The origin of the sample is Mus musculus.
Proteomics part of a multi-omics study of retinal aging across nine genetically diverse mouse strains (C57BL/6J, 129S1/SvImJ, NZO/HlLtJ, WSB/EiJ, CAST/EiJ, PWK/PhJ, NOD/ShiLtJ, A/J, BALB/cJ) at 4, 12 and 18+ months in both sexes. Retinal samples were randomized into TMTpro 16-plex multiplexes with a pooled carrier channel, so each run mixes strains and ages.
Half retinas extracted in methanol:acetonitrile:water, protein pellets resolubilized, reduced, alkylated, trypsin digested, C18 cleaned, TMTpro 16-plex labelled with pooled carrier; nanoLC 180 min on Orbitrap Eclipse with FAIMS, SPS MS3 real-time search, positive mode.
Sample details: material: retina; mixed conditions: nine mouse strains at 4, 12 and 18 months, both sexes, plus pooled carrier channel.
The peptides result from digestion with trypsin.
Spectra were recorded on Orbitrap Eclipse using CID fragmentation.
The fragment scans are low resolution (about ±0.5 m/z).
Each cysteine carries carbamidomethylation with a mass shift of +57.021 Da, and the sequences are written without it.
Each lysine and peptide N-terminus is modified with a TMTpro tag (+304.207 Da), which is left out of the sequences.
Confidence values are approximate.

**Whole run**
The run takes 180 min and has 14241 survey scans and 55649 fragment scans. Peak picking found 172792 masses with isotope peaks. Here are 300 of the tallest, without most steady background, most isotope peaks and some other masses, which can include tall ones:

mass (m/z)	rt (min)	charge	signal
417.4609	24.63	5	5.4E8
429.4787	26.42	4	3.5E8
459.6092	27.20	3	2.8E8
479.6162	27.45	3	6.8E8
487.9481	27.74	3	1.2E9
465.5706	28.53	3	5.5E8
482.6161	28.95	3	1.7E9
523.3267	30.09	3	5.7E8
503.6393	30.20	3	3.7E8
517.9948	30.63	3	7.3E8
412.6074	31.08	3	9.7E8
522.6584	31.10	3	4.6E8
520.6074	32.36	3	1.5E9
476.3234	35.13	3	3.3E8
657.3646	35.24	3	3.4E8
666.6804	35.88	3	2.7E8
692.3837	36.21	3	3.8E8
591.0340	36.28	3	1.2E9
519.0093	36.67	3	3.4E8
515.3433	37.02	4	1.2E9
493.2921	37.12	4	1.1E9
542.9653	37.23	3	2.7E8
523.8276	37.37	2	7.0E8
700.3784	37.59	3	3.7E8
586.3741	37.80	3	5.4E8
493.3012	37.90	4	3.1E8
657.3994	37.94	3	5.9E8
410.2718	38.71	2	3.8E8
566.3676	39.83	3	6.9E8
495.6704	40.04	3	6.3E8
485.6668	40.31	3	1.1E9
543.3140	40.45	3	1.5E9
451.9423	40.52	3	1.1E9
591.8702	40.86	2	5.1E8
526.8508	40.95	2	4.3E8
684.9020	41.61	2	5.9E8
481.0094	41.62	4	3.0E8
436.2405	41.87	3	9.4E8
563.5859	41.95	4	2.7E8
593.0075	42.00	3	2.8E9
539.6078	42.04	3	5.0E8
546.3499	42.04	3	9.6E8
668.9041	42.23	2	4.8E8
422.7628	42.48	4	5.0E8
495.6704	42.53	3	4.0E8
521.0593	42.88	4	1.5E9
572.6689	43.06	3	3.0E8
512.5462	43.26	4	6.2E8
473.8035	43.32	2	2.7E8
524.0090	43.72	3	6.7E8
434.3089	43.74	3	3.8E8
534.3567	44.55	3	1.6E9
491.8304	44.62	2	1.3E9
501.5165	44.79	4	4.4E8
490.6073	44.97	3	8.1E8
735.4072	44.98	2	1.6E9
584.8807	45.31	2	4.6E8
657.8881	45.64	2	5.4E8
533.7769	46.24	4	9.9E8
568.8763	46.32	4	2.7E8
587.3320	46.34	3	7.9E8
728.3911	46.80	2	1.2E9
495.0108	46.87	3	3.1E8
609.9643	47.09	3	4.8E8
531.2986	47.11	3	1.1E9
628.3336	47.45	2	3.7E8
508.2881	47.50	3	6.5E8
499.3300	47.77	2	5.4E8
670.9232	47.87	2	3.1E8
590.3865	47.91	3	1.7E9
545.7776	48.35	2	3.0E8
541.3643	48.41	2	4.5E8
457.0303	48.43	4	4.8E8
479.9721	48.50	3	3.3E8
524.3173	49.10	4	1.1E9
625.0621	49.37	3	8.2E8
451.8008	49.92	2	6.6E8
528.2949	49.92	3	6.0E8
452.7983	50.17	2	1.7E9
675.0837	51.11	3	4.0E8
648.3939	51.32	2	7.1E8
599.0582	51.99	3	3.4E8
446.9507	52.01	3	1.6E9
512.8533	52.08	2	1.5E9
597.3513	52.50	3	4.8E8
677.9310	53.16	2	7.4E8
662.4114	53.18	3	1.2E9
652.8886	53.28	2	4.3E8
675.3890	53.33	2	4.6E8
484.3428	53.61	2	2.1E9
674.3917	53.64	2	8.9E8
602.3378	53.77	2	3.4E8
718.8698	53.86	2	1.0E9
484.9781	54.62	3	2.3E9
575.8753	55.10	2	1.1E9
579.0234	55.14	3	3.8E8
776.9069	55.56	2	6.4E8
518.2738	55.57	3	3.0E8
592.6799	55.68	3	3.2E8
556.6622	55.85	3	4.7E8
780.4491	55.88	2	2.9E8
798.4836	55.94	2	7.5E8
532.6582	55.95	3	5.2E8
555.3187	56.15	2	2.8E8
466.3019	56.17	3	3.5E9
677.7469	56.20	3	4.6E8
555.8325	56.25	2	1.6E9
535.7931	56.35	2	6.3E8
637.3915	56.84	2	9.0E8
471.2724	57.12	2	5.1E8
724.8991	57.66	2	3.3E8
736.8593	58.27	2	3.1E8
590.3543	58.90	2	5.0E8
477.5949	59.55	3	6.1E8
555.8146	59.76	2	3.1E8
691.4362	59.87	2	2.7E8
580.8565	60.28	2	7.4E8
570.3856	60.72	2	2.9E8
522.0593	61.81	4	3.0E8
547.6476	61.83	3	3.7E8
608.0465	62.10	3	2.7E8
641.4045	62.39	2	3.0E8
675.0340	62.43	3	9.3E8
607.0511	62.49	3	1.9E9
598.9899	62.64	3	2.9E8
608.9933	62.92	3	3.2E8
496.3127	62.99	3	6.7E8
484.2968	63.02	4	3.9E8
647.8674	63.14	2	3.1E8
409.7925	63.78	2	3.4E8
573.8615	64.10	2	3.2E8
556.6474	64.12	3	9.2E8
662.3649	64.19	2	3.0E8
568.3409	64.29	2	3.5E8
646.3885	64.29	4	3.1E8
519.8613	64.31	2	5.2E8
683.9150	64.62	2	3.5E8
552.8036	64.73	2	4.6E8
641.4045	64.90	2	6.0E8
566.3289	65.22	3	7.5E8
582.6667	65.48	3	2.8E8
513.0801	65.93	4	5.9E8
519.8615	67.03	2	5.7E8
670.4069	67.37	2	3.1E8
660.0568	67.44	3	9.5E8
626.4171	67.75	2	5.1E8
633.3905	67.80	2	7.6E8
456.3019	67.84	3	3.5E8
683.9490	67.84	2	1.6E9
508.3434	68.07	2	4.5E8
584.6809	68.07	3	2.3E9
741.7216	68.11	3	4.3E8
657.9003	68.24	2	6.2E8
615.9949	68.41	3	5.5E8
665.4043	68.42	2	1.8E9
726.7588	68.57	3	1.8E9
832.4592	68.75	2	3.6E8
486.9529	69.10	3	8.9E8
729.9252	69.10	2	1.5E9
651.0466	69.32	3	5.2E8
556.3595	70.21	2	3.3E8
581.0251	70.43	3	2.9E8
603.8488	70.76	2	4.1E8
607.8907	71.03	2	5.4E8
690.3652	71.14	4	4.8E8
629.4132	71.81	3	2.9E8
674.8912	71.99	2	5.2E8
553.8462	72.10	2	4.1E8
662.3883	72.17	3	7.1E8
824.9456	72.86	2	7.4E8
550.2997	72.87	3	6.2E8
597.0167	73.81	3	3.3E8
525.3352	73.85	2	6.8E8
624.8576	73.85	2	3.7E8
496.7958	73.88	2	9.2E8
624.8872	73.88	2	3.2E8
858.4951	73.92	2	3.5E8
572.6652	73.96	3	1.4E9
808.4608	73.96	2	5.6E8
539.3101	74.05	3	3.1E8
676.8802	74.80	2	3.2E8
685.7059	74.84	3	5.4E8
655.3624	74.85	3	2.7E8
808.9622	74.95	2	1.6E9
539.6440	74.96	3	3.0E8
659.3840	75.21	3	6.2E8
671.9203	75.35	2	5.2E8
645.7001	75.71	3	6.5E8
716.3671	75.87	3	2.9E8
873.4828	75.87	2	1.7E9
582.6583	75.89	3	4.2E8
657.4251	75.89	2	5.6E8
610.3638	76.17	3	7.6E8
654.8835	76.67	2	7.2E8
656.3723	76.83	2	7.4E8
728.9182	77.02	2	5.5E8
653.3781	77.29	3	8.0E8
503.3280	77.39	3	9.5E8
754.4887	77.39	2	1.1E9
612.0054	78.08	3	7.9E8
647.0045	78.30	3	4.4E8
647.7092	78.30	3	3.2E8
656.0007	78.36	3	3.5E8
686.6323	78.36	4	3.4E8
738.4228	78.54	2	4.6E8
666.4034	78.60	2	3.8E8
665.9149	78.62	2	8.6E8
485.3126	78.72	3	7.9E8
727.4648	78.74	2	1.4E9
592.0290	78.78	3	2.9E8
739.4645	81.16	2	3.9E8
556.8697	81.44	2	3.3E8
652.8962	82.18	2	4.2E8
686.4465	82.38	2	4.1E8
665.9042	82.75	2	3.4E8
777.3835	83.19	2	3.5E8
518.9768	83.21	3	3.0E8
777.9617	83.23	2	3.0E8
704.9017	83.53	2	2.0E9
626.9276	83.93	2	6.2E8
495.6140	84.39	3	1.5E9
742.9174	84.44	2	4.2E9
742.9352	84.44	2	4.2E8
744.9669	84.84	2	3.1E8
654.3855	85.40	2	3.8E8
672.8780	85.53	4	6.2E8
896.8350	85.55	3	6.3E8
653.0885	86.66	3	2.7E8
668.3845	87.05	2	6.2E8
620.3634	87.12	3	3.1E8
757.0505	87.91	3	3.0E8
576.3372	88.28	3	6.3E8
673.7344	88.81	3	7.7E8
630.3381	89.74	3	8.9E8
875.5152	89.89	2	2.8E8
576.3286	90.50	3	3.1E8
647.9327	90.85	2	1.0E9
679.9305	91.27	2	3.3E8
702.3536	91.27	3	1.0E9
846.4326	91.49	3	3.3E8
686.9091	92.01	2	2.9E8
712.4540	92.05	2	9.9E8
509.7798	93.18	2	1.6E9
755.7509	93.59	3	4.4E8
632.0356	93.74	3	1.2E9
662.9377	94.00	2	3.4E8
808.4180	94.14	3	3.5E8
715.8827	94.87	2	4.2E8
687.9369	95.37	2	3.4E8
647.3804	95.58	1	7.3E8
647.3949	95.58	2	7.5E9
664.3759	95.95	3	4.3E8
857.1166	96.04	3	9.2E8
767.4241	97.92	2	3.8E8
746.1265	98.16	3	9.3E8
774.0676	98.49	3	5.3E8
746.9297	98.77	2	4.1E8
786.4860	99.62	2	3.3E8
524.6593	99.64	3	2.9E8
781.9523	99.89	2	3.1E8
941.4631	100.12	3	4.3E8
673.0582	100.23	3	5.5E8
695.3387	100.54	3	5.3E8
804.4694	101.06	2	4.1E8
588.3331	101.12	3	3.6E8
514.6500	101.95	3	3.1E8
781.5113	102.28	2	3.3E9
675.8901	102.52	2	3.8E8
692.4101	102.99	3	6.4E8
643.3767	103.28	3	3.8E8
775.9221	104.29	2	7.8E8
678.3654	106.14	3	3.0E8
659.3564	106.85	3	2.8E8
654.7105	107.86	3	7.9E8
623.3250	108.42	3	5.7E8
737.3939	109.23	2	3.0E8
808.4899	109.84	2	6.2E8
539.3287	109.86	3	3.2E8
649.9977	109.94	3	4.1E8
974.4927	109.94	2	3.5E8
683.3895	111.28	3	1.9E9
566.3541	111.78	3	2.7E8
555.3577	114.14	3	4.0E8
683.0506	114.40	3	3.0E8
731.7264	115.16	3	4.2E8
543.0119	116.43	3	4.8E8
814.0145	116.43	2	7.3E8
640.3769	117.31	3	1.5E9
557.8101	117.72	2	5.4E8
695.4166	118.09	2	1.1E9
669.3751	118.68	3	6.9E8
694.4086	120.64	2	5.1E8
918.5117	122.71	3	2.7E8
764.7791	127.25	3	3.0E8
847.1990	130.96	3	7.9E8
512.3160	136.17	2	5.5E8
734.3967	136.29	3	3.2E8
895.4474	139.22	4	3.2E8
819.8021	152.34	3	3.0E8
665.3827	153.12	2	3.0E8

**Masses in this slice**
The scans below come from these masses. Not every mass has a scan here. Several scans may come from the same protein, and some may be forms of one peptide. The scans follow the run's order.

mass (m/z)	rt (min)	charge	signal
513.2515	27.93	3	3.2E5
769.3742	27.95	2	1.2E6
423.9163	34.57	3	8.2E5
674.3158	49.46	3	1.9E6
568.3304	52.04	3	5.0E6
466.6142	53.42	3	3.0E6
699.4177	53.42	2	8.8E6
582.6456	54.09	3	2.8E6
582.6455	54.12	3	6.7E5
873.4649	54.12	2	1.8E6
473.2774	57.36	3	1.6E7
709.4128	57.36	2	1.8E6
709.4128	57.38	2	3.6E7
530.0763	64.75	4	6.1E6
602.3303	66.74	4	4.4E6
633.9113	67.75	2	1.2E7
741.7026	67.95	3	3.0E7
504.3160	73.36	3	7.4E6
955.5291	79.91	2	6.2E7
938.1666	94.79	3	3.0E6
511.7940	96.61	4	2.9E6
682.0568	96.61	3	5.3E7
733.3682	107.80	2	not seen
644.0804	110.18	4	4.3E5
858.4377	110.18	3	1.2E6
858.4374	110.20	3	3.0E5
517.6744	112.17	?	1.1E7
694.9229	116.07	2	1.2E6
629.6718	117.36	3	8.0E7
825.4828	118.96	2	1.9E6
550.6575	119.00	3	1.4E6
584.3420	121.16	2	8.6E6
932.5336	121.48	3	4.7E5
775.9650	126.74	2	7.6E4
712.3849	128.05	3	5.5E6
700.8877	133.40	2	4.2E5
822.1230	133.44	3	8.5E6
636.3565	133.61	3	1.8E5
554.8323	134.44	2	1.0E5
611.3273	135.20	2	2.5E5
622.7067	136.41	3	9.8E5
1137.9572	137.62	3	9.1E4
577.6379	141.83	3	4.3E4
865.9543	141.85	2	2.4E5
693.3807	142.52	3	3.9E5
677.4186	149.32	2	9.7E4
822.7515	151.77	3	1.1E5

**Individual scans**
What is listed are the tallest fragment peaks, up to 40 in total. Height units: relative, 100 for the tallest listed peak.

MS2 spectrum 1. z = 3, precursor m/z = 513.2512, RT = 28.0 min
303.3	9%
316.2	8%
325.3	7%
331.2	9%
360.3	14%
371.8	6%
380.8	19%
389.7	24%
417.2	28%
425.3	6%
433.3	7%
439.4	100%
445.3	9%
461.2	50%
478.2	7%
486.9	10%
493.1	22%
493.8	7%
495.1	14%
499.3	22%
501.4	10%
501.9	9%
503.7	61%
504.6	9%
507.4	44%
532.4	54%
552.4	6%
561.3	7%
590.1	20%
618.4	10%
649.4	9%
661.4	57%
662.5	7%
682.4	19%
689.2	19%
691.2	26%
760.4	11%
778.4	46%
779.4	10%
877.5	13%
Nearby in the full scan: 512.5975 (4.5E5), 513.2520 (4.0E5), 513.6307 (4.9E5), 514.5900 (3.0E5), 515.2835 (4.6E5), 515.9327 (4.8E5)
Best candidate: QSEEVEDGGGAR
Confidence: 99%
Also possible: n/a
Peak assignments:
  303.3 y3
  325.3 b3^2
  331.2 y7^2
  360.3 y4
  371.8 y8-H2O^2
  380.8 y8^2
  417.2 y5
  433.3 b1
  439.4 b5^2
  445.3 y9^2
  503.7 b6^2
  507.4 parent-H2O^3
  532.4 y6
  552.4 b7-H2O^2
  561.3 b7^2
  590.1 b8^2
  618.4 b9^2
  649.4 b3
  661.4 y7
  662.5 y7+i
  682.4 b11^2
  760.4 y8
  778.4 b4
  779.4 b4+i
  877.5 b5

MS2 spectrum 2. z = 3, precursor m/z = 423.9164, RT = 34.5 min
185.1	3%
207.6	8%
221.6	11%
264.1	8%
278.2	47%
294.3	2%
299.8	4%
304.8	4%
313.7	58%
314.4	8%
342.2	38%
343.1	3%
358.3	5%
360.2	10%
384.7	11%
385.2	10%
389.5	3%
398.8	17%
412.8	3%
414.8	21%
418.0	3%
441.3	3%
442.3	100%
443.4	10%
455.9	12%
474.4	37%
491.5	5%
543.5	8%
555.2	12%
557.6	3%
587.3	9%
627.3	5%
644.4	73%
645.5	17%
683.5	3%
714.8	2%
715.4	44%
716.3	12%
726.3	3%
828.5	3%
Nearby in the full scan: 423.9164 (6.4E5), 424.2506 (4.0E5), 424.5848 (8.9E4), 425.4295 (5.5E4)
Best candidate: HIAGLNANR
Confidence: 99%
Also possible: n/a
Peak assignments:
  221.6 b1^2
  278.2 b2^2
  294.3 y5^2
  313.7 b3^2
  342.2 b4^2 or y3-H2O
  358.3 y7^2
  360.2 y3
  398.8 b5^2
  414.8 y8^2
  418.0 parent-H2O^3
  442.3 b1
  443.4 b1+i
  455.9 b6^2
  474.4 y4
  491.5 b7^2
  587.3 y5
  644.4 y6
  645.5 y6+i
  683.5 b4
  715.4 y7
  716.3 y7+i
  828.5 y8

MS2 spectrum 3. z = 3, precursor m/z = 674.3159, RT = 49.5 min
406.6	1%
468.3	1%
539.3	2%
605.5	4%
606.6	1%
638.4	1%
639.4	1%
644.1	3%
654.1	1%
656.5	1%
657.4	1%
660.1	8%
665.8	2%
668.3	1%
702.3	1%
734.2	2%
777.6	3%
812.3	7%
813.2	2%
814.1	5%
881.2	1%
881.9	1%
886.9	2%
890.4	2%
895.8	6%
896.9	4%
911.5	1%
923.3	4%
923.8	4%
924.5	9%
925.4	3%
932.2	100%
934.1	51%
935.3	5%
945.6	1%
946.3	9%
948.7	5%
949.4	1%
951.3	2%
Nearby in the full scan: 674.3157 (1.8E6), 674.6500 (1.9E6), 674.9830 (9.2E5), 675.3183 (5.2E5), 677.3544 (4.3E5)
Best candidate: YAYSTYRPCCYGR
Confidence: 90%
Also possible: n/a
Peak assignments:
  605.5 b7^2
  660.1 y10^2
  777.6 y12^2
  812.3 y6
  813.2 y6+i
  814.1 b10^2
  923.8 b12^2

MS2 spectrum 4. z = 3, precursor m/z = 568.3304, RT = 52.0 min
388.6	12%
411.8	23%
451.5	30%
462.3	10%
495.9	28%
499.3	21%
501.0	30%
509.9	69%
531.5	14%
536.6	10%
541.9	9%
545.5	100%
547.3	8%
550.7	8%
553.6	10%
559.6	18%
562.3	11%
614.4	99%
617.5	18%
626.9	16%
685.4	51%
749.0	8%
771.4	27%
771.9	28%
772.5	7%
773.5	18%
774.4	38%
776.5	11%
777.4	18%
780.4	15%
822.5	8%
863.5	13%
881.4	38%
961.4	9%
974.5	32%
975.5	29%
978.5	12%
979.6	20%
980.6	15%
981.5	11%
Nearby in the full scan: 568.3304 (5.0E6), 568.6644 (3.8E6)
Best candidate: AQLYTHAYK
Confidence: 99%
Also possible: n/a
Peak assignments:
  411.8 y4^2
  451.5 y1
  462.3 y5^2
  501.0 b6-H2O^2
  509.9 b6^2
  545.5 b7^2
  614.4 y2
  617.5 b3
  626.9 b8^2
  685.4 y3
  780.4 b4
  822.5 y4
  863.5 b5-H2O
  881.4 b5

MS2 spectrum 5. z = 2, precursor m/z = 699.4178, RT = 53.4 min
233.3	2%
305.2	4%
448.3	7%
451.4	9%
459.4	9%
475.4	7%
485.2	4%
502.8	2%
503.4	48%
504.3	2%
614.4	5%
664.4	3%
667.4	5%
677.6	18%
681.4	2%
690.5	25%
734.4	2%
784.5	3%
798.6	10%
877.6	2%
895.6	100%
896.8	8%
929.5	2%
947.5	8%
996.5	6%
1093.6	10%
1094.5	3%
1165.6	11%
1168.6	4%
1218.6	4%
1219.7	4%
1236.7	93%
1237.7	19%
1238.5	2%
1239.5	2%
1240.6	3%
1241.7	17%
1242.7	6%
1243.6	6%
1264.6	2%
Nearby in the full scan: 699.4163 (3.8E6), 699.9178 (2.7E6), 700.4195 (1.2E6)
Best candidate: PTPPSYK
Confidence: 99%
Also possible: n/a
Peak assignments:
  448.3 y5^2
  451.4 y1
  475.4 a2
  485.2 b2-H2O
  503.4 b2
  504.3 b2+i
  614.4 y2
  690.5 parent-H2O^2
  784.5 b5
  798.6 y4
  877.6 y5-H2O
  895.6 y5
  896.8 y5+i
  929.5 b6-H2O
  947.5 b6
  996.5 y6

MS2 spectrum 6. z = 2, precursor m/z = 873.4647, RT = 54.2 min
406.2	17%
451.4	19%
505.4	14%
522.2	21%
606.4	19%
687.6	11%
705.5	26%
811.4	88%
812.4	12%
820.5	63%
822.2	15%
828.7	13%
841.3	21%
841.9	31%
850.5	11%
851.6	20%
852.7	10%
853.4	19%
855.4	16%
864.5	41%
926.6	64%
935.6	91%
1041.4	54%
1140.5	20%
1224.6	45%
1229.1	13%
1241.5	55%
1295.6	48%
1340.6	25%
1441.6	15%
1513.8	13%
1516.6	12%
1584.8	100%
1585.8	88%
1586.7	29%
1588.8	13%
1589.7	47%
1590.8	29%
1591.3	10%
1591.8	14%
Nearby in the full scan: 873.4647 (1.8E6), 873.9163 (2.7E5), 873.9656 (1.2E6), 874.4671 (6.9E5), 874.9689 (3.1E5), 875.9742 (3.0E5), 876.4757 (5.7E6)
Best candidate: TVTVN[Deamidated]DCEAK
Confidence: 99%
Also possible: n/a
Peak assignments:
  406.2 b1
  451.4 y1
  505.4 b2
  522.2 y2
  606.4 b3
  705.5 b4
  811.4 y4
  812.4 y4+i
  820.5 b5
  864.5 parent-H2O^2
  926.6 y5
  935.6 b6
  1041.4 y6
  1140.5 y7
  1224.6 b8
  1241.5 y8
  1295.6 b9
  1340.6 y9

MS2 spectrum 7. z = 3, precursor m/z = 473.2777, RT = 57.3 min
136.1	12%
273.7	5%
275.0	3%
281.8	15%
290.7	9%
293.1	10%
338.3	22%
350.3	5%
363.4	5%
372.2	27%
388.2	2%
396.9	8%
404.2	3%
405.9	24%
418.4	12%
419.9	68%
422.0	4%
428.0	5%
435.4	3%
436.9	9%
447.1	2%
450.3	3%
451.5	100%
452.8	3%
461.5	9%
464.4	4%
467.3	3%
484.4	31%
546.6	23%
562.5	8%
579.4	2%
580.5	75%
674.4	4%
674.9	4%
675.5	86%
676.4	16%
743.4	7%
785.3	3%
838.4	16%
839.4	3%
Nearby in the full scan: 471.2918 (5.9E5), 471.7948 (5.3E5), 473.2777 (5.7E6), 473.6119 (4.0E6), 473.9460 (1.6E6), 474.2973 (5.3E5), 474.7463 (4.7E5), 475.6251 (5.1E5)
Best candidate: ADALYEK
Confidence: 98%
Also possible: n/a
Peak assignments:
  136.1 Imm-Y
  281.8 b3^2 or y2-H2O^2
  290.7 y2^2
  338.3 b4^2
  372.2 y3^2
  419.9 b5^2
  451.5 y1
  464.4 y5^2
  484.4 b6^2
  580.5 y2
  675.5 b4
  676.4 b4+i
  743.4 y3
  838.4 b5
  839.4 b5+i

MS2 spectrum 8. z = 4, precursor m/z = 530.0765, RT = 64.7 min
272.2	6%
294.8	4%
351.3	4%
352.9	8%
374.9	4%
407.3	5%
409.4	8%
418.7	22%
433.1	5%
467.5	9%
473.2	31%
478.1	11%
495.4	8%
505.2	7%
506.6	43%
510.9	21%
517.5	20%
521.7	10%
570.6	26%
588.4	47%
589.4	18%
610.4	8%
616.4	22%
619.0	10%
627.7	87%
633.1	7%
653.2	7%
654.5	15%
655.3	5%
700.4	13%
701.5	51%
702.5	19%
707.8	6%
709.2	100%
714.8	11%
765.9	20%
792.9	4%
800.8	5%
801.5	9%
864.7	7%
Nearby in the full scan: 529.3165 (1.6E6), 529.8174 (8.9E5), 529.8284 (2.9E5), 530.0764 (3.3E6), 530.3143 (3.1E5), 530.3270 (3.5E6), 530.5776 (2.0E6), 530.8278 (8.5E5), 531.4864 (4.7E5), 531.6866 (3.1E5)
Best candidate: LVALYNQGHIKPR
Confidence: 99%
Also possible: n/a
Peak assignments:
  272.2 y2
  352.9 y3^2
  409.4 y4^2
  473.2 y9^3
  478.1 y5^2
  506.6 y6^2
  510.9 y10^3
  517.5 b2
  570.6 y7^2
  588.4 b3
  589.4 b3+i
  616.4 b11^3
  627.7 y8^2
  701.5 b4
  702.5 b4+i
  709.2 y9^2
  765.9 y10^2
  801.5 y11^2
  864.7 b5

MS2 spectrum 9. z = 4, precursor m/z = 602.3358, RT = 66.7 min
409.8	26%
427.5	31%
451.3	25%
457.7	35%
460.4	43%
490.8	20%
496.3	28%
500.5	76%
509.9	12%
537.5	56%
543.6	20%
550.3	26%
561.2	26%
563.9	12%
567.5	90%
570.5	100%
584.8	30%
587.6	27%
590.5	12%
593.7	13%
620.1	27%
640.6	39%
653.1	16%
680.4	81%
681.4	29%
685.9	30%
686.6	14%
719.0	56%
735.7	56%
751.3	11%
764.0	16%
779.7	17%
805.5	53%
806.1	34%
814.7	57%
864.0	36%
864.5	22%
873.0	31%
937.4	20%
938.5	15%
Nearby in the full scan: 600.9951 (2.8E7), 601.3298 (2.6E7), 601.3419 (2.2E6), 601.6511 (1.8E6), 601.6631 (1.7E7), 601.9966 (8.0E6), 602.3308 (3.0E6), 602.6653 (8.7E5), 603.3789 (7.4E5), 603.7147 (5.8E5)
Best candidate: FKDPNCVGTVLASRPH
Confidence: 99%
Also possible: n/a
Peak assignments:
  496.3 y4
  500.5 b3^2
  550.3 y5-NH3
  567.5 y5
  680.4 y6
  681.4 y6+i
  685.9 b6^2
  719.0 b14^3
  735.7 b7^2
  751.3 b15^3
  764.0 b8^2
  779.7 y7
  814.7 b9^2
  864.0 b10^2
  937.4 y9
  938.5 y9+i

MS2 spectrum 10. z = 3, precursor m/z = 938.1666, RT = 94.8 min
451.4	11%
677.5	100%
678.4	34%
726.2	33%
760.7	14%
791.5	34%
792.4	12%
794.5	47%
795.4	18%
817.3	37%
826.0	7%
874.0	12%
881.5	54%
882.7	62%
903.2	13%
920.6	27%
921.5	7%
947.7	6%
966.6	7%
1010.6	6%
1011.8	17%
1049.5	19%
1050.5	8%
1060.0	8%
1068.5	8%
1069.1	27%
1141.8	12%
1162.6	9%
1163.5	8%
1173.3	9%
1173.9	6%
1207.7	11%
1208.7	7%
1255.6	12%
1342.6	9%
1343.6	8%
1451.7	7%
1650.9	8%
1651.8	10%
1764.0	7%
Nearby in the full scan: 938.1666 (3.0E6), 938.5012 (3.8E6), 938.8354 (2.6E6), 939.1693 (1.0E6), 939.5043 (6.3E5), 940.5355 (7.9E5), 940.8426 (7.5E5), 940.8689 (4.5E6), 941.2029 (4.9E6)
Best candidate: TQFLSPTQNESLLEENPEK
Confidence: 99%
Also possible: n/a
Peak assignments:
  451.4 y1
  677.5 y3
  678.4 y3+i
  726.2 b10^2
  760.7 b11-H2O^2
  791.5 y4
  792.4 y4+i
  794.5 b4
  795.4 b4+i
  817.3 b12-H2O^2
  826.0 b12^2
  881.5 b5
  882.7 b13^2
  920.6 y5
  921.5 y5+i
  966.6 y14^2
  1011.8 b15^2
  1049.5 y6
  1050.5 y6+i
  1068.5 b16^2
  1162.6 y7
  1163.5 y7+i
  1207.7 b8
  1208.7 b8+i
  1650.9 b12
  1764.0 b13

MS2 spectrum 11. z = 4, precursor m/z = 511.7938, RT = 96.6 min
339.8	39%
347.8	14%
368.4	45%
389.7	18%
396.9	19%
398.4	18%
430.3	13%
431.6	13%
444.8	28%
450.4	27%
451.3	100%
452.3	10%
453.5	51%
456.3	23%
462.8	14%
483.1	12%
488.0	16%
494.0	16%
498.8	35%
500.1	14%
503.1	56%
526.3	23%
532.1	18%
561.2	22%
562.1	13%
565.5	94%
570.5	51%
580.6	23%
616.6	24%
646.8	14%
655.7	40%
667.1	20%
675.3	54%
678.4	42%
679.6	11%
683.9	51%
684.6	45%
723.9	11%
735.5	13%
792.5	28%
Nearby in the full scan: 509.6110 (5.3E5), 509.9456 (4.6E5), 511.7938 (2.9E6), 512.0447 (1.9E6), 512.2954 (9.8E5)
Best candidate: LFIGGLNTETNEK
Confidence: 99%
Also possible: n/a
Peak assignments:
  347.8 y3^2
  398.4 y4^2
  451.3 y1
  452.3 y1+i
  453.5 b6^2
  561.2 b8^2
  565.5 b2
  570.5 y7^2
  616.6 b9-H2O^2
  655.7 y9^2
  667.1 b10-H2O^2
  678.4 b3
  683.9 y10^2
  735.5 b4
  792.5 b5

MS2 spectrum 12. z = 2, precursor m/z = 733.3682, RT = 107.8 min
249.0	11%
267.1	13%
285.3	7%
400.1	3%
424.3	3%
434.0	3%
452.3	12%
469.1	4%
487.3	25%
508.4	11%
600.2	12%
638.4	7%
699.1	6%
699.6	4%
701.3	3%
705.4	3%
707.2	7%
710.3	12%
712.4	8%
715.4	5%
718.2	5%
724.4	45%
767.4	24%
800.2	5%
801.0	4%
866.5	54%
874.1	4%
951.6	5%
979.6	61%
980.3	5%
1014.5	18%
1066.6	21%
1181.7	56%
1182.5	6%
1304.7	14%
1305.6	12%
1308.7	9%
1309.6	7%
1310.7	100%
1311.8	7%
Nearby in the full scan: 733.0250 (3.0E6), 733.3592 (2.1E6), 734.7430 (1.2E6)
Best candidate: unknown

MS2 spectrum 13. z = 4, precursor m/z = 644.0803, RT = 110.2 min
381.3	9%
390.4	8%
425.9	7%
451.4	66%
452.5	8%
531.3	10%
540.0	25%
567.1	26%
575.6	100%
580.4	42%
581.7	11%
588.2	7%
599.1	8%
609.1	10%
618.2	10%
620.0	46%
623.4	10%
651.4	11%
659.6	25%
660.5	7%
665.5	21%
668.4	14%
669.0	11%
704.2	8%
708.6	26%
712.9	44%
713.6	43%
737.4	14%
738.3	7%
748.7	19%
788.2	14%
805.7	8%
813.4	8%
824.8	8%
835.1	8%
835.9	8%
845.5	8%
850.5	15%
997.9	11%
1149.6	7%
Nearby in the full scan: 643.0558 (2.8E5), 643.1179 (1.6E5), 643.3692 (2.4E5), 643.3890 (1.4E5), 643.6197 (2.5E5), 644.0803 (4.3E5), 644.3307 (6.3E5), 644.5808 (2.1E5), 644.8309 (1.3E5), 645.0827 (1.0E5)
Best candidate: MVSDINNAWGCLEQAEK
Confidence: 99%
Also possible: n/a
Peak assignments:
  390.4 y4^2
  425.9 b5^2
  451.4 y1
  452.5 y1+i
  540.0 b7^2
  575.6 b8^2
  580.4 y2
  620.0 y8^2
  651.4 y3
  668.4 b9^2
  712.9 y9^2
  737.4 b4
  738.3 b4+i
  748.7 y10^2
  805.7 y11^2
  850.5 b5
  997.9 b15^2
  1149.6 b8

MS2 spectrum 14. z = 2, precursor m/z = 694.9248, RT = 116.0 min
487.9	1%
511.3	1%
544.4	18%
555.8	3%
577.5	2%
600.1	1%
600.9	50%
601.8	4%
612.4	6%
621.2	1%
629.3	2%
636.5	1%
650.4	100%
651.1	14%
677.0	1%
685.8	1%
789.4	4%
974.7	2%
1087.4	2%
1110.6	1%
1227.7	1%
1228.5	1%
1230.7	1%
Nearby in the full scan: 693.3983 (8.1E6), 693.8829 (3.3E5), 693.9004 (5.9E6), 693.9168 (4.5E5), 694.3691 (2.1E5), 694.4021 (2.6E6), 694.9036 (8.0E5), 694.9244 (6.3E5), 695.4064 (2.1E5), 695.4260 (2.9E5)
Best candidate: NSALVGQLLVA
Confidence: 90%
Also possible: n/a
Peak assignments:
  789.4 b5
  974.7 b7
  1087.4 b8

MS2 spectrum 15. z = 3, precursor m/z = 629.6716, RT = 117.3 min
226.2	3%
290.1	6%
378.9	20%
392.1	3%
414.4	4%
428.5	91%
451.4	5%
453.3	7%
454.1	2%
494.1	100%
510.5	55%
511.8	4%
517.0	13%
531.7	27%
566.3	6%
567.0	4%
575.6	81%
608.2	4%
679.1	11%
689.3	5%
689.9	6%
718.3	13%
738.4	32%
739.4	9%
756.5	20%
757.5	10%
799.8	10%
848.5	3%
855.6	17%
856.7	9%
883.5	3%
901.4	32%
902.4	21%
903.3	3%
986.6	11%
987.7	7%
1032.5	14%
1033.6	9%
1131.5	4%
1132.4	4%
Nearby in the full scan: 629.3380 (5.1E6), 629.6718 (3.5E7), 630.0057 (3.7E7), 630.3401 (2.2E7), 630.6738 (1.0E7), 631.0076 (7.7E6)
Best candidate: LLPQVMYLDGYDR
Confidence: 99%
Also possible: n/a
Peak assignments:
  290.1 y2
  378.9 b4^2
  428.5 b5^2
  451.4 y7^2
  453.3 y3
  454.1 y3+i
  494.1 b6^2
  510.5 y4
  517.0 y8^2
  575.6 b7^2
  608.2 y5-NH3
  679.1 y11^2
  718.3 b10^2
  738.4 y6
  739.4 y6+i
  756.5 b4
  757.5 b4+i
  799.8 b11^2
  855.6 b5
  856.7 b5+i
  883.5 y7-H2O
  901.4 y7
  902.4 y7+i
  986.6 b6
  987.7 b6+i
  1032.5 y8
  1033.6 y8+i
  1131.5 y9

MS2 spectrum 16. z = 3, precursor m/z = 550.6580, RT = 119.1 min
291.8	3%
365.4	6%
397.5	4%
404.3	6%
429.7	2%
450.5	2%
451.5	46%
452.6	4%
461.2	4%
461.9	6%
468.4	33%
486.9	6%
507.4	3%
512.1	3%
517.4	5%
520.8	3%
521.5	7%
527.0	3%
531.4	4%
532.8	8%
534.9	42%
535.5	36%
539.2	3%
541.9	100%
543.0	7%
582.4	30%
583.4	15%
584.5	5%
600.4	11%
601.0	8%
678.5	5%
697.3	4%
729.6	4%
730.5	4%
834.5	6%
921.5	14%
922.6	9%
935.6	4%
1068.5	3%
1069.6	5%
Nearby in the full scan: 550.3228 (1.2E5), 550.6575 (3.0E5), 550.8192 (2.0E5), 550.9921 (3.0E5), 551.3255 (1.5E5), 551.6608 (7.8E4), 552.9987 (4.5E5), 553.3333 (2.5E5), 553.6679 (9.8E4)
Best candidate: LLFDQFMK
Confidence: 99%
Also possible: n/a
Peak assignments:
  291.8 y2^2
  365.4 y3^2
  451.5 y1
  452.6 y1+i
  486.9 y5^2
  531.4 b2
  534.9 b6^2
  582.4 y2
  583.4 y2+i
  600.4 b7^2
  678.5 b3
  729.6 y3
  921.5 b5
  922.6 b5+i
  1068.5 b6

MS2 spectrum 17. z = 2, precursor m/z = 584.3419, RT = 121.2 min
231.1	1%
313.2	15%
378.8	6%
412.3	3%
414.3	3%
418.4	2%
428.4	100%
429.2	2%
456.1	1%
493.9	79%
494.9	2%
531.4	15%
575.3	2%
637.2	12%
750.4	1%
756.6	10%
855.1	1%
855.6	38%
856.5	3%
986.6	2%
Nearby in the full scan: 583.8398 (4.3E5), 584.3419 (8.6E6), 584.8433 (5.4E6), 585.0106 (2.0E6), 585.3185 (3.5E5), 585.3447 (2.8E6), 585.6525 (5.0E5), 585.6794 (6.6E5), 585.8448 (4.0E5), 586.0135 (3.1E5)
Against scan 15, the neutral mass is about 719.32 Da lighter. The peaks in common include scan 15's b4, b5 and b6. Shifted by that mass: scan 15's y8 to 313.2 (y2 here), y9 to 412.3 (y3 here).
Best candidate: LLPQVMY
Confidence: 99%
Also possible: n/a
Peak assignments:
  313.2 y2
  412.3 y3
  418.4 b1
  531.4 b2
  637.2 y5
  756.6 b4
  855.6 b5
  856.5 b5+i
  986.6 b6

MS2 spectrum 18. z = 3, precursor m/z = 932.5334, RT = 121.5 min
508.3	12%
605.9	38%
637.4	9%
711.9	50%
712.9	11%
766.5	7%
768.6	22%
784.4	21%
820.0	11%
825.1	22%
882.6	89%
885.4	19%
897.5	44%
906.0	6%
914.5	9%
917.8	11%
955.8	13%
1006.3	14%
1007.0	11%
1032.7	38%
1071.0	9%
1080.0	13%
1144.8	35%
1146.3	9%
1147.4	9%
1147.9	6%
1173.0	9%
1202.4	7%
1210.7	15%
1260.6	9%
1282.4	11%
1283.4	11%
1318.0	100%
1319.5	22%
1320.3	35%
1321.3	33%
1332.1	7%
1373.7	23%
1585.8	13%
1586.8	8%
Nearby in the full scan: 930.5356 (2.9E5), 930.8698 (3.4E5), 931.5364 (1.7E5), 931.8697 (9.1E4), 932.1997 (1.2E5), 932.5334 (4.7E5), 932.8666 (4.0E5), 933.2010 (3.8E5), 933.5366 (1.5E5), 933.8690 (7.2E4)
Best candidate: SLCLKPDLLDFTFEGK
Confidence: 99%
Also possible: n/a
Peak assignments:
  508.3 y2
  605.9 b5^2
  637.4 y3
  711.9 b7^2
  766.5 y4-H2O
  768.6 b8^2
  784.4 y4
  825.1 b9^2
  882.6 b10^2
  885.4 y5
  955.8 b11^2
  1006.3 b12^2
  1032.7 y6
  1071.0 b13-H2O^2
  1080.0 b13^2
  1144.8 b14^2
  1146.3 y14^2
  1147.4 y7
  1173.0 b15^2
  1202.4 y15^2
  1210.7 b5
  1260.6 y8
  1373.7 y9
  1585.8 y11
  1586.8 y11+i

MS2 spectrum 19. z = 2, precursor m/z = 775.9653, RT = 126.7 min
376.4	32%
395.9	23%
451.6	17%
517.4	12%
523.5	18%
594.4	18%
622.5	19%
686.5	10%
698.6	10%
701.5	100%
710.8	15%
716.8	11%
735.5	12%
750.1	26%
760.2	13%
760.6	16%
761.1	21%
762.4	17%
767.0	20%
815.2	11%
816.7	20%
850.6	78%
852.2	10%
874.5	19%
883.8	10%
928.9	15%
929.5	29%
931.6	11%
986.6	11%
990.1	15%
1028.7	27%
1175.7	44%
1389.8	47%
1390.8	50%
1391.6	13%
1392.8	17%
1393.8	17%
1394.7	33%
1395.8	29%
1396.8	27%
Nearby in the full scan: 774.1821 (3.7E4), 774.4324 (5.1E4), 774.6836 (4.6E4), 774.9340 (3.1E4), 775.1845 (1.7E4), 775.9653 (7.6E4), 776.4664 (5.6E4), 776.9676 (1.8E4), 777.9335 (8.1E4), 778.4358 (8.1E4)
Best candidate: AFVIDLAALASR
Confidence: 99%
Also possible: n/a
Peak assignments:
  376.4 b1
  517.4 y5
  523.5 b2
  594.4 a3
  622.5 b3
  701.5 y7
  735.5 b4
  767.0 parent-H2O^2
  816.7 y8
  850.6 b5
  929.5 y9
  1028.7 y10
  1175.7 y11

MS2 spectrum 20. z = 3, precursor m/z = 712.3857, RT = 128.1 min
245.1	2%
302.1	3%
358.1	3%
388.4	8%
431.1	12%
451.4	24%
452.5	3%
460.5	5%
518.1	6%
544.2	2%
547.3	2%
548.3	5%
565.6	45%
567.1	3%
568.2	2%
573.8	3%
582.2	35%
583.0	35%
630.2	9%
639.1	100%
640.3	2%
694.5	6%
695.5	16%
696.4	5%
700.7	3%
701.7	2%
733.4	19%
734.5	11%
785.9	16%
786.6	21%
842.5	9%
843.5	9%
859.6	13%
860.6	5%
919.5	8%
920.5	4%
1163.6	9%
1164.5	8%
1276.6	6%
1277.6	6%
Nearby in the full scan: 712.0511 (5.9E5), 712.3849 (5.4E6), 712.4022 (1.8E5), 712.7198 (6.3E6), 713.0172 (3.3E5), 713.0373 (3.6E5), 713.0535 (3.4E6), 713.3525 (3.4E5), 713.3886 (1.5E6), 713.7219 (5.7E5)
Best candidate: NNSIWDELFFNK
Confidence: 99%
Also possible: n/a
Peak assignments:
  451.4 y1
  452.5 y1+i
  518.1 b6^2
  547.3 y2-H2O
  548.3 y2-NH3
  565.6 y2
  582.2 b7^2
  639.1 b8^2
  694.5 y3-H2O
  695.5 y3-NH3
  696.4 y3-NH3+i
  733.4 b4
  734.5 b4+i
  785.9 b10^2
  842.5 y4-NH3
  859.6 y4
  860.6 y4+i
  919.5 b5
  920.5 b5+i
  1163.6 b7
  1164.5 b7+i
  1276.6 b8

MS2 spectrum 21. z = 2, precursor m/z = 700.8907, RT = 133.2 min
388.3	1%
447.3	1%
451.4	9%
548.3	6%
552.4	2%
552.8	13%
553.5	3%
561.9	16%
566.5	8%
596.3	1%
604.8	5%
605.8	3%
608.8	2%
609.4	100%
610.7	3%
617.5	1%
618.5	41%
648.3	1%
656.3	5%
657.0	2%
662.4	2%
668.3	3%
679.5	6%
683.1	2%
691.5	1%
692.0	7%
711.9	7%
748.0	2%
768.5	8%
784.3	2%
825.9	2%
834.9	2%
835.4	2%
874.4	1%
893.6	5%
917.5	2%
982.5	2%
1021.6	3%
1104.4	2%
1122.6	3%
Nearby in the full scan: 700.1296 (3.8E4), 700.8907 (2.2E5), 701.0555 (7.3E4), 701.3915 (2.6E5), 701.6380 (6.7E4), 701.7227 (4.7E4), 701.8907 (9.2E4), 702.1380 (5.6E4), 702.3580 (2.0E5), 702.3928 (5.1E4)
Best candidate: AIQEFQTLF
Confidence: 75%
Also possible: n/a
Peak assignments:
  692.0 parent-H2O^2
  893.6 b5
  1021.6 b6
  1122.6 b7

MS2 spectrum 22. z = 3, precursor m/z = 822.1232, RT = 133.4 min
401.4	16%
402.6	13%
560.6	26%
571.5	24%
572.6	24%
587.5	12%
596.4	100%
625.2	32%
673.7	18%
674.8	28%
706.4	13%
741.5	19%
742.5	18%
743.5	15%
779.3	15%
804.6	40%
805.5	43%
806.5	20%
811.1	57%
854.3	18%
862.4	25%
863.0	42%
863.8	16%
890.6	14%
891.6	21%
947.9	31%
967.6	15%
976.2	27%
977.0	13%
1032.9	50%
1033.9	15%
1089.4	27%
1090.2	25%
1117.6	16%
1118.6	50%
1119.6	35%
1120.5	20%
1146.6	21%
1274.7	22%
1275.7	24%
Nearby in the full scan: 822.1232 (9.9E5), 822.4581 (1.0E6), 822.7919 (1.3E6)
Best candidate: unknown

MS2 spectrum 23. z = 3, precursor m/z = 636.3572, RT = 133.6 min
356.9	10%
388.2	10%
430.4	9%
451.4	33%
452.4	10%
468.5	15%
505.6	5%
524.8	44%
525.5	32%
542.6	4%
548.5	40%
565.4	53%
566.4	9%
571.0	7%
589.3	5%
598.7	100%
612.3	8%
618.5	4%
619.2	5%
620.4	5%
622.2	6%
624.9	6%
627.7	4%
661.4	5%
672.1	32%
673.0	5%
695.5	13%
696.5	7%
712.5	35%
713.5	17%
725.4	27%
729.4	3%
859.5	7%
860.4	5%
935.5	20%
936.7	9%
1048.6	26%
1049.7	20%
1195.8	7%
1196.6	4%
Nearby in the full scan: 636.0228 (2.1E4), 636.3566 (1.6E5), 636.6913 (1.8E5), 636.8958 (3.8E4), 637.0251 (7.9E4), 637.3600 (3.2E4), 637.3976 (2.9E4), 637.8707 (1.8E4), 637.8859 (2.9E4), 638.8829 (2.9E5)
Relative to scan 20, this peptide measures about 228.09 Da lighter. Shared peaks include that scan's y1, y2 and y4. Moved by the same mass, divided by the ion's charge: scan 20's b7 to 935.5 (b5 here), b7^2 to 468.5 (b5^2 here), b8 to 1048.6 (b6 here), b8^2 to 524.8 (b6^2 here), b10^2 to 672.1 (b8^2 here).
Best candidate: SIWDELFFNK
Confidence: 99%
Also possible: n/a
Peak assignments:
  356.9 y3^2
  430.4 y4^2
  451.4 y1
  452.4 y1+i
  468.5 b5^2
  524.8 b6^2
  565.4 y2
  566.4 y2+i
  589.3 b7-H2O^2
  598.7 b7^2
  672.1 b8^2
  695.5 y3-NH3
  696.5 y3-NH3+i
  712.5 y3
  713.5 y3+i
  859.5 y4
  935.5 b5
  936.7 b5+i
  1048.6 b6
  1049.7 b6+i
  1195.8 b7
  1196.6 b7+i

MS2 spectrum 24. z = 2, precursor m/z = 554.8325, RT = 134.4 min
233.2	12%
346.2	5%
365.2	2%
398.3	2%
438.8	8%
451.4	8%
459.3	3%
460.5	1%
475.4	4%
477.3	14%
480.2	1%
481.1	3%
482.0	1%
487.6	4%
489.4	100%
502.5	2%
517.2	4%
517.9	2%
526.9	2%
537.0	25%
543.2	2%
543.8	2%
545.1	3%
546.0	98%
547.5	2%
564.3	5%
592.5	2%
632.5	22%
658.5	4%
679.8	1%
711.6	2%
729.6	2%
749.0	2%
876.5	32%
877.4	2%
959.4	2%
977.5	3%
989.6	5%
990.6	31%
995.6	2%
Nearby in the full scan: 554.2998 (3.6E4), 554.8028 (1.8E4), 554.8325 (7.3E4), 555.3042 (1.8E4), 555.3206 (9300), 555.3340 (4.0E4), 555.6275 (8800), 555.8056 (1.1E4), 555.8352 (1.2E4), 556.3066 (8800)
Best candidate: VLDPFTI
Confidence: 98%
Also possible: n/a
Peak assignments:
  233.2 y2
  459.3 y4-H2O
  477.3 y4
  489.4 a2
  517.2 b2
  546.0 parent-H2O^2
  632.5 b3
  729.6 b4
  876.5 b5
  877.4 b5+i
  977.5 b6

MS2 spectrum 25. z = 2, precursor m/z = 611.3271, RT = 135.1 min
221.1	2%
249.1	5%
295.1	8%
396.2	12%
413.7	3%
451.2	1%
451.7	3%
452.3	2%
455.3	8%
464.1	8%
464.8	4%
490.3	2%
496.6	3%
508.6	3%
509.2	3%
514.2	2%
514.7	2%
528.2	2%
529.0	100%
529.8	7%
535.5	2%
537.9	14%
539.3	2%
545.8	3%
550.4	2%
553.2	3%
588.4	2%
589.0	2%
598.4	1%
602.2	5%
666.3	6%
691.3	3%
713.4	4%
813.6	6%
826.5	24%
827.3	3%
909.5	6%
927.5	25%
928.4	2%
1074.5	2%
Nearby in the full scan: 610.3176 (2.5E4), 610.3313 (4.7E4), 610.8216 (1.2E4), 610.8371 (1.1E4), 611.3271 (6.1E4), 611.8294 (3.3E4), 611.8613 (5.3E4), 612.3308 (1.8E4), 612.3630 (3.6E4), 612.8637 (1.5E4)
Best candidate: GFGFITFE
Confidence: 99%
Also possible: n/a
Peak assignments:
  295.1 y2
  396.2 y3
  602.2 parent-H2O^2
  826.5 b5
  827.3 b5+i
  909.5 b6-H2O
  927.5 b6
  928.4 b6+i
  1074.5 b7

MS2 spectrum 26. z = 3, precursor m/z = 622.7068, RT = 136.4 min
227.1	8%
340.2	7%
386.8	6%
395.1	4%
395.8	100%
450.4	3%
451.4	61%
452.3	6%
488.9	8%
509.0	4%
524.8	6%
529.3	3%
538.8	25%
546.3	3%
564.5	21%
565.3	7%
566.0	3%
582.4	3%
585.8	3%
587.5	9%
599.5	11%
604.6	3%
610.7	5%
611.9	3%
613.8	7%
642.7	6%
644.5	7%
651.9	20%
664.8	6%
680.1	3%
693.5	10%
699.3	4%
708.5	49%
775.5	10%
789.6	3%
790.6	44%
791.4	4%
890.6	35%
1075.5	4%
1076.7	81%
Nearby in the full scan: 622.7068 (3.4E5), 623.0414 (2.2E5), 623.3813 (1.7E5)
Best candidate: LLLMDWPELK
Confidence: 99%
Also possible: n/a
Peak assignments:
  395.8 y4^2
  451.4 y1
  452.3 y1+i
  488.9 y5^2
  538.8 b6^2
  546.3 y6^2
  564.5 y2
  587.5 b7^2
  644.5 b3
  651.9 b8^2
  693.5 y3
  708.5 b9^2
  775.5 b4
  790.6 y4
  791.4 y4+i
  890.6 b5
  1076.7 b6

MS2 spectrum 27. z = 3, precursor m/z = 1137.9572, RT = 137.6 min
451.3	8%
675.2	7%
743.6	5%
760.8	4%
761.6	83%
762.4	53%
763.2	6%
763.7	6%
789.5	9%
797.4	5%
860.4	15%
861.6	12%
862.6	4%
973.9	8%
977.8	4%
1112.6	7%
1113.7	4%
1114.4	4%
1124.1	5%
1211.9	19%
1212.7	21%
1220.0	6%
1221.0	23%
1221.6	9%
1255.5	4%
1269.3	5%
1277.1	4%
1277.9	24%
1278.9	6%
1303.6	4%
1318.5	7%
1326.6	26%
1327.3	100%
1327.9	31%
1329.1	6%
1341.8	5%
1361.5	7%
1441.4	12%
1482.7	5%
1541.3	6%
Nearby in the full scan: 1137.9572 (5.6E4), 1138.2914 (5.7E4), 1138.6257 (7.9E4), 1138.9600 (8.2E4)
Best candidate: QLENPLIVQLCDQWDNPALVPNVK
Confidence: 90%
Also possible: n/a
Peak assignments:
  451.3 y1
  675.2 b3
  743.6 y4-H2O
  761.6 y4
  762.4 y4+i
  789.5 b4
  860.4 y5
  973.9 y6
  1112.6 b7
  1113.7 b7+i
  1211.9 b8
  1220.0 b18^2
  1326.6 b20^2

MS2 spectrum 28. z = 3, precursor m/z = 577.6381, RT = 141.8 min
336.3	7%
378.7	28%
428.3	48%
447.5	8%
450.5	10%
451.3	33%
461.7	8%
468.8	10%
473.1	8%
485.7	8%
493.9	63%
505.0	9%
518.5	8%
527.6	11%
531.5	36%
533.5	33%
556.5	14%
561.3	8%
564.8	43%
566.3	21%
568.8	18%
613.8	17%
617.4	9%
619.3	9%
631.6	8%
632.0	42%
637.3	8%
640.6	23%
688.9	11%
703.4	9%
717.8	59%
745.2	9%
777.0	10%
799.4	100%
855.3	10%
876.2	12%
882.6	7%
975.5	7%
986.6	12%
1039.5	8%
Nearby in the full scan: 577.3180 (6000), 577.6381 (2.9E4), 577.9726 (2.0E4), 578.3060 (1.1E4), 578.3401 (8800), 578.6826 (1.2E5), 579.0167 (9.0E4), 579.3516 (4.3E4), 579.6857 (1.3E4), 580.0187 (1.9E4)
Relative to scan 15, the neutral mass is about 156.10 Da lighter. The peaks in common include scan 15's b4^2, b5, b5^2, b6, b6^2, b10^2 and b11^2. Shifted by that mass: that scan's y7 to 745.2 (y6 here), y8 to 876.2 (y7 here), y9 to 975.5 (y8 here).
Best candidate: LLPQVMYLDGYD
Confidence: 90%
Also possible: n/a
Peak assignments:
  378.7 b4^2
  428.3 b5^2
  468.8 y4
  493.9 b6^2
  531.5 b2
  566.3 b7-H2O^2
  632.0 b8^2
  717.8 b10^2
  745.2 y6
  799.4 b11^2
  855.3 b5
  876.2 y7
  975.5 y8
  986.6 b6

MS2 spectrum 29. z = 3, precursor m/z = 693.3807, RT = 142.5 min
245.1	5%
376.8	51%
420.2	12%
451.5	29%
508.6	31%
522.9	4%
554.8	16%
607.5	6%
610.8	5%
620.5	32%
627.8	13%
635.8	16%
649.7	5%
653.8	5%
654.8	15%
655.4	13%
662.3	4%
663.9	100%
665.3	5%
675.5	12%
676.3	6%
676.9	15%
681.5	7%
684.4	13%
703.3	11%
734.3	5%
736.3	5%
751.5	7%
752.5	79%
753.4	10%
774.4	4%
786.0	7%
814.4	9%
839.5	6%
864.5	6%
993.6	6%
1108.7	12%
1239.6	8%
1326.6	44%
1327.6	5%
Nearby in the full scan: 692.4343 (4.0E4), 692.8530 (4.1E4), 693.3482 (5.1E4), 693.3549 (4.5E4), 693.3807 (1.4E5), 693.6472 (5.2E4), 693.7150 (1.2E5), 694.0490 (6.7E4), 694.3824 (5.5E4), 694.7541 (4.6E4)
Best candidate: FWIIEDMSPFGK
Confidence: 99%
Also possible: n/a
Peak assignments:
  376.8 y4^2
  420.2 y5^2
  451.5 y1
  508.6 y2
  554.8 b6^2
  620.5 b7^2
  654.8 b8-H2O^2
  655.4 y3
  663.9 b8^2
  703.3 b9-H2O^2
  751.5 b3
  752.5 y4
  753.4 y4+i
  786.0 b10^2
  814.4 b11^2 or y11^2
  839.5 y5
  864.5 b4
  993.6 b5
  1108.7 b6
  1239.6 b7
  1326.6 b8

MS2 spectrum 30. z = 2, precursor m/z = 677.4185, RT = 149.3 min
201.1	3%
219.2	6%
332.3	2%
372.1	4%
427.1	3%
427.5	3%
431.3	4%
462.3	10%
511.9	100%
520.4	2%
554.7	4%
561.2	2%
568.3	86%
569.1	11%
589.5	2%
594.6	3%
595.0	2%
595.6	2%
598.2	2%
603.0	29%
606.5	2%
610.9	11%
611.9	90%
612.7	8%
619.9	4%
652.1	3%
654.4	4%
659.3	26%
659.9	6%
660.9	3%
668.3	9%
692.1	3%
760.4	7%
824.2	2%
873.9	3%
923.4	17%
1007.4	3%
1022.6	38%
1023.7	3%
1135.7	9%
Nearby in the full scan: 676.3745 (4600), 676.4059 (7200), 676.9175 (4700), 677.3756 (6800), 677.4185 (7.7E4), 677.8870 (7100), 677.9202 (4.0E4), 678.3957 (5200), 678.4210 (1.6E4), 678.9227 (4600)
Best candidate: LLTQYVLSL
Confidence: 85%
Also possible: n/a
Peak assignments:
  201.1 y2-H2O
  219.2 y2
  332.3 y3
  431.3 y4
  668.3 parent-H2O^2
  760.4 b4
  923.4 b5
  1022.6 b6
  1023.7 b6+i
  1135.7 b7

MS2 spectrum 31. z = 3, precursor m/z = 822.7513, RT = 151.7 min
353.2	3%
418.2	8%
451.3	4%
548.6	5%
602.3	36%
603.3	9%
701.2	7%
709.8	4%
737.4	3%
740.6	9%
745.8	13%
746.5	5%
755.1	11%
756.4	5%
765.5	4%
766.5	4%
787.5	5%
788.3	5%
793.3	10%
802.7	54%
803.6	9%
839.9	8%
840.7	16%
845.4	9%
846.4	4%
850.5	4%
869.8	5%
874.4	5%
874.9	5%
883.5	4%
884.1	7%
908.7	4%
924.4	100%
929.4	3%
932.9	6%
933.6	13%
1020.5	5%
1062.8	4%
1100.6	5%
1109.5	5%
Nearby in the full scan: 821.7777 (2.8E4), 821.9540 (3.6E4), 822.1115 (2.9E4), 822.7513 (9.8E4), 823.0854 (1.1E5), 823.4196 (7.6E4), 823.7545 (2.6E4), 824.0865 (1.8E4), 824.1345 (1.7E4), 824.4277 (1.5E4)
Best candidate: FADVLGLEEETLGSVPSPACA
Confidence: 90%
Also possible: n/a
Peak assignments:
  418.2 y4
  602.3 y6
  603.3 y6+i
  701.2 y7
  737.4 b4
  745.8 b11-H2O^2
  755.1 b11^2
  788.3 y8
  802.7 b12-H2O^2
  839.9 b13^2
  845.4 y9
  846.4 y9+i
  850.5 b5
  874.4 b14-H2O^2
  883.5 b14^2
  924.4 b15-H2O^2
  932.9 b15^2
  1020.5 b7

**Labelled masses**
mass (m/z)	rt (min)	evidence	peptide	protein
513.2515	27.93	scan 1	QSEEVEDGGGAR	Acsl6
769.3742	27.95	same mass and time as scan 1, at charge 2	QSEEVEDGGGAR	Acsl6
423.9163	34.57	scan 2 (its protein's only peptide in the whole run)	HIAGLNANR	Srbd1 (rests on one peptide)
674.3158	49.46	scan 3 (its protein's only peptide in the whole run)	YAYSTYRPCCYGR	Krtap22-2 (or a close relative), a contaminant (rests on one peptide)
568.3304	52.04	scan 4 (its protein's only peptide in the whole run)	AQLYTHAYK	Tmem260 (rests on one peptide)
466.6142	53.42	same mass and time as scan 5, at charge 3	PTPPSYK	Tkt
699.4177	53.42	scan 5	PTPPSYK	Tkt
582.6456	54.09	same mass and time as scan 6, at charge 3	TVTVN[Deamidated]DCEAK	Slc6a11
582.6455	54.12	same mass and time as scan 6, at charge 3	TVTVN[Deamidated]DCEAK	Slc6a11
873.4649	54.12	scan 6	TVTVN[Deamidated]DCEAK	Slc6a11
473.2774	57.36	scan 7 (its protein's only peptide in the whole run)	ADALYEK	Noa1 (rests on one peptide)
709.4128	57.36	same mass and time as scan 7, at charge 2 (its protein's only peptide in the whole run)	ADALYEK	Noa1 (rests on one peptide)
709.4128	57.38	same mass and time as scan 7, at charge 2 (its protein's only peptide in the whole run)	ADALYEK	Noa1 (rests on one peptide)
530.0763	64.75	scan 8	LVALYNQGHIKPR	Vat1
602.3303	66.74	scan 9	FKDPNCVGTVLASRPH	Dazap1
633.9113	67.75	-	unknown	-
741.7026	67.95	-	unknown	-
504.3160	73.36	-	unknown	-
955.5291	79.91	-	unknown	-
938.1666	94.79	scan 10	TQFLSPTQNESLLEENPEK	Ap3b2
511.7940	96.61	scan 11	LFIGGLNTETNEK	Rbmx (or a close relative)
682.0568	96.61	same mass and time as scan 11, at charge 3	LFIGGLNTETNEK	Rbmx (or a close relative)
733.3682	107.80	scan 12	unknown	-
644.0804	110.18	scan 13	MVSDINNAWGCLEQAEK	Actn1
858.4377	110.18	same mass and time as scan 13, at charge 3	MVSDINNAWGCLEQAEK	Actn1
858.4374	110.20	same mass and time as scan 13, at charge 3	MVSDINNAWGCLEQAEK	Actn1
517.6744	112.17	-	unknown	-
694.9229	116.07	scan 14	NSALVGQLLVA	Crppa
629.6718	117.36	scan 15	LLPQVMYLDGYDR	Anp32a
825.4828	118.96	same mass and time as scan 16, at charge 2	LLFDQFMK	Them4
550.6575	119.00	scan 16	LLFDQFMK	Them4
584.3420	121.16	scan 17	LLPQVMY	Anp32a
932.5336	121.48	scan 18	SLCLKPDLLDFTFEGK	Npepps
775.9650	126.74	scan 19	AFVIDLAALASR	Cnot1
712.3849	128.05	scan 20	NNSIWDELFFNK	Acsl6
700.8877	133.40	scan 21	AIQEFQTLF (uncertain)	Them4, if the peptide is right
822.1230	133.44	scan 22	unknown	-
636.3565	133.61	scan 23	SIWDELFFNK	Acsl6
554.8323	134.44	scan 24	VLDPFTI	Tkt
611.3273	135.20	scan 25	GFGFITFE	Dazap1
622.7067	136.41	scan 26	LLLMDWPELK	Smchd1
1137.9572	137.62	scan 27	QLENPLIVQLCDQWDNPALVPNVK	Smchd1
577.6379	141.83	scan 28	LLPQVMYLDGYD	Anp32a
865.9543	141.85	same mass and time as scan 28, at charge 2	LLPQVMYLDGYD	Anp32a
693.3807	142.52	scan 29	FWIIEDMSPFGK	Casz1
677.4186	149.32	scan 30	LLTQYVLSL	Ap3b2
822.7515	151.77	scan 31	FADVLGLEEETLGSVPSPACA	Uchl1

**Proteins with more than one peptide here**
- Scans 1, 20 and 23: 3 peptides of Long-chain-fatty-acid--CoA ligase 6 (Acsl6, Q91WC3). These scans cover residues 60-71 and 408-419 of its 697 residues.
- Scans 5 and 24: 2 peptides of Transketolase (Tkt, P40142). These scans cover residues 304-310 and 531-537 of its 623 residues.
- Scans 9 and 25: 2 peptides of DAZ-associated protein 1 (Dazap1, Q9JII5). These scans cover residues 58-73 and 155-162 of its 406 residues.
- Scans 10 and 30: 2 peptides of AP-3 complex subunit beta-2 (Ap3b2, Q9JME5). These scans cover residues 249-267 and 558-566 of its 1082 residues.
- Scans 15, 17 and 28: 3 peptides of Acidic leucine-rich nuclear phosphoprotein 32 family member A (Anp32a, O35381). These scans cover residues 138-150 of its 247 residues.
- Scans 26 and 27: 2 peptides of Structural maintenance of chromosomes flexible hinge domain-containing protein 1 (Smchd1, Q6P5D8). These scans cover residues 1258-1267 and 1277-1300 of its 2007 residues.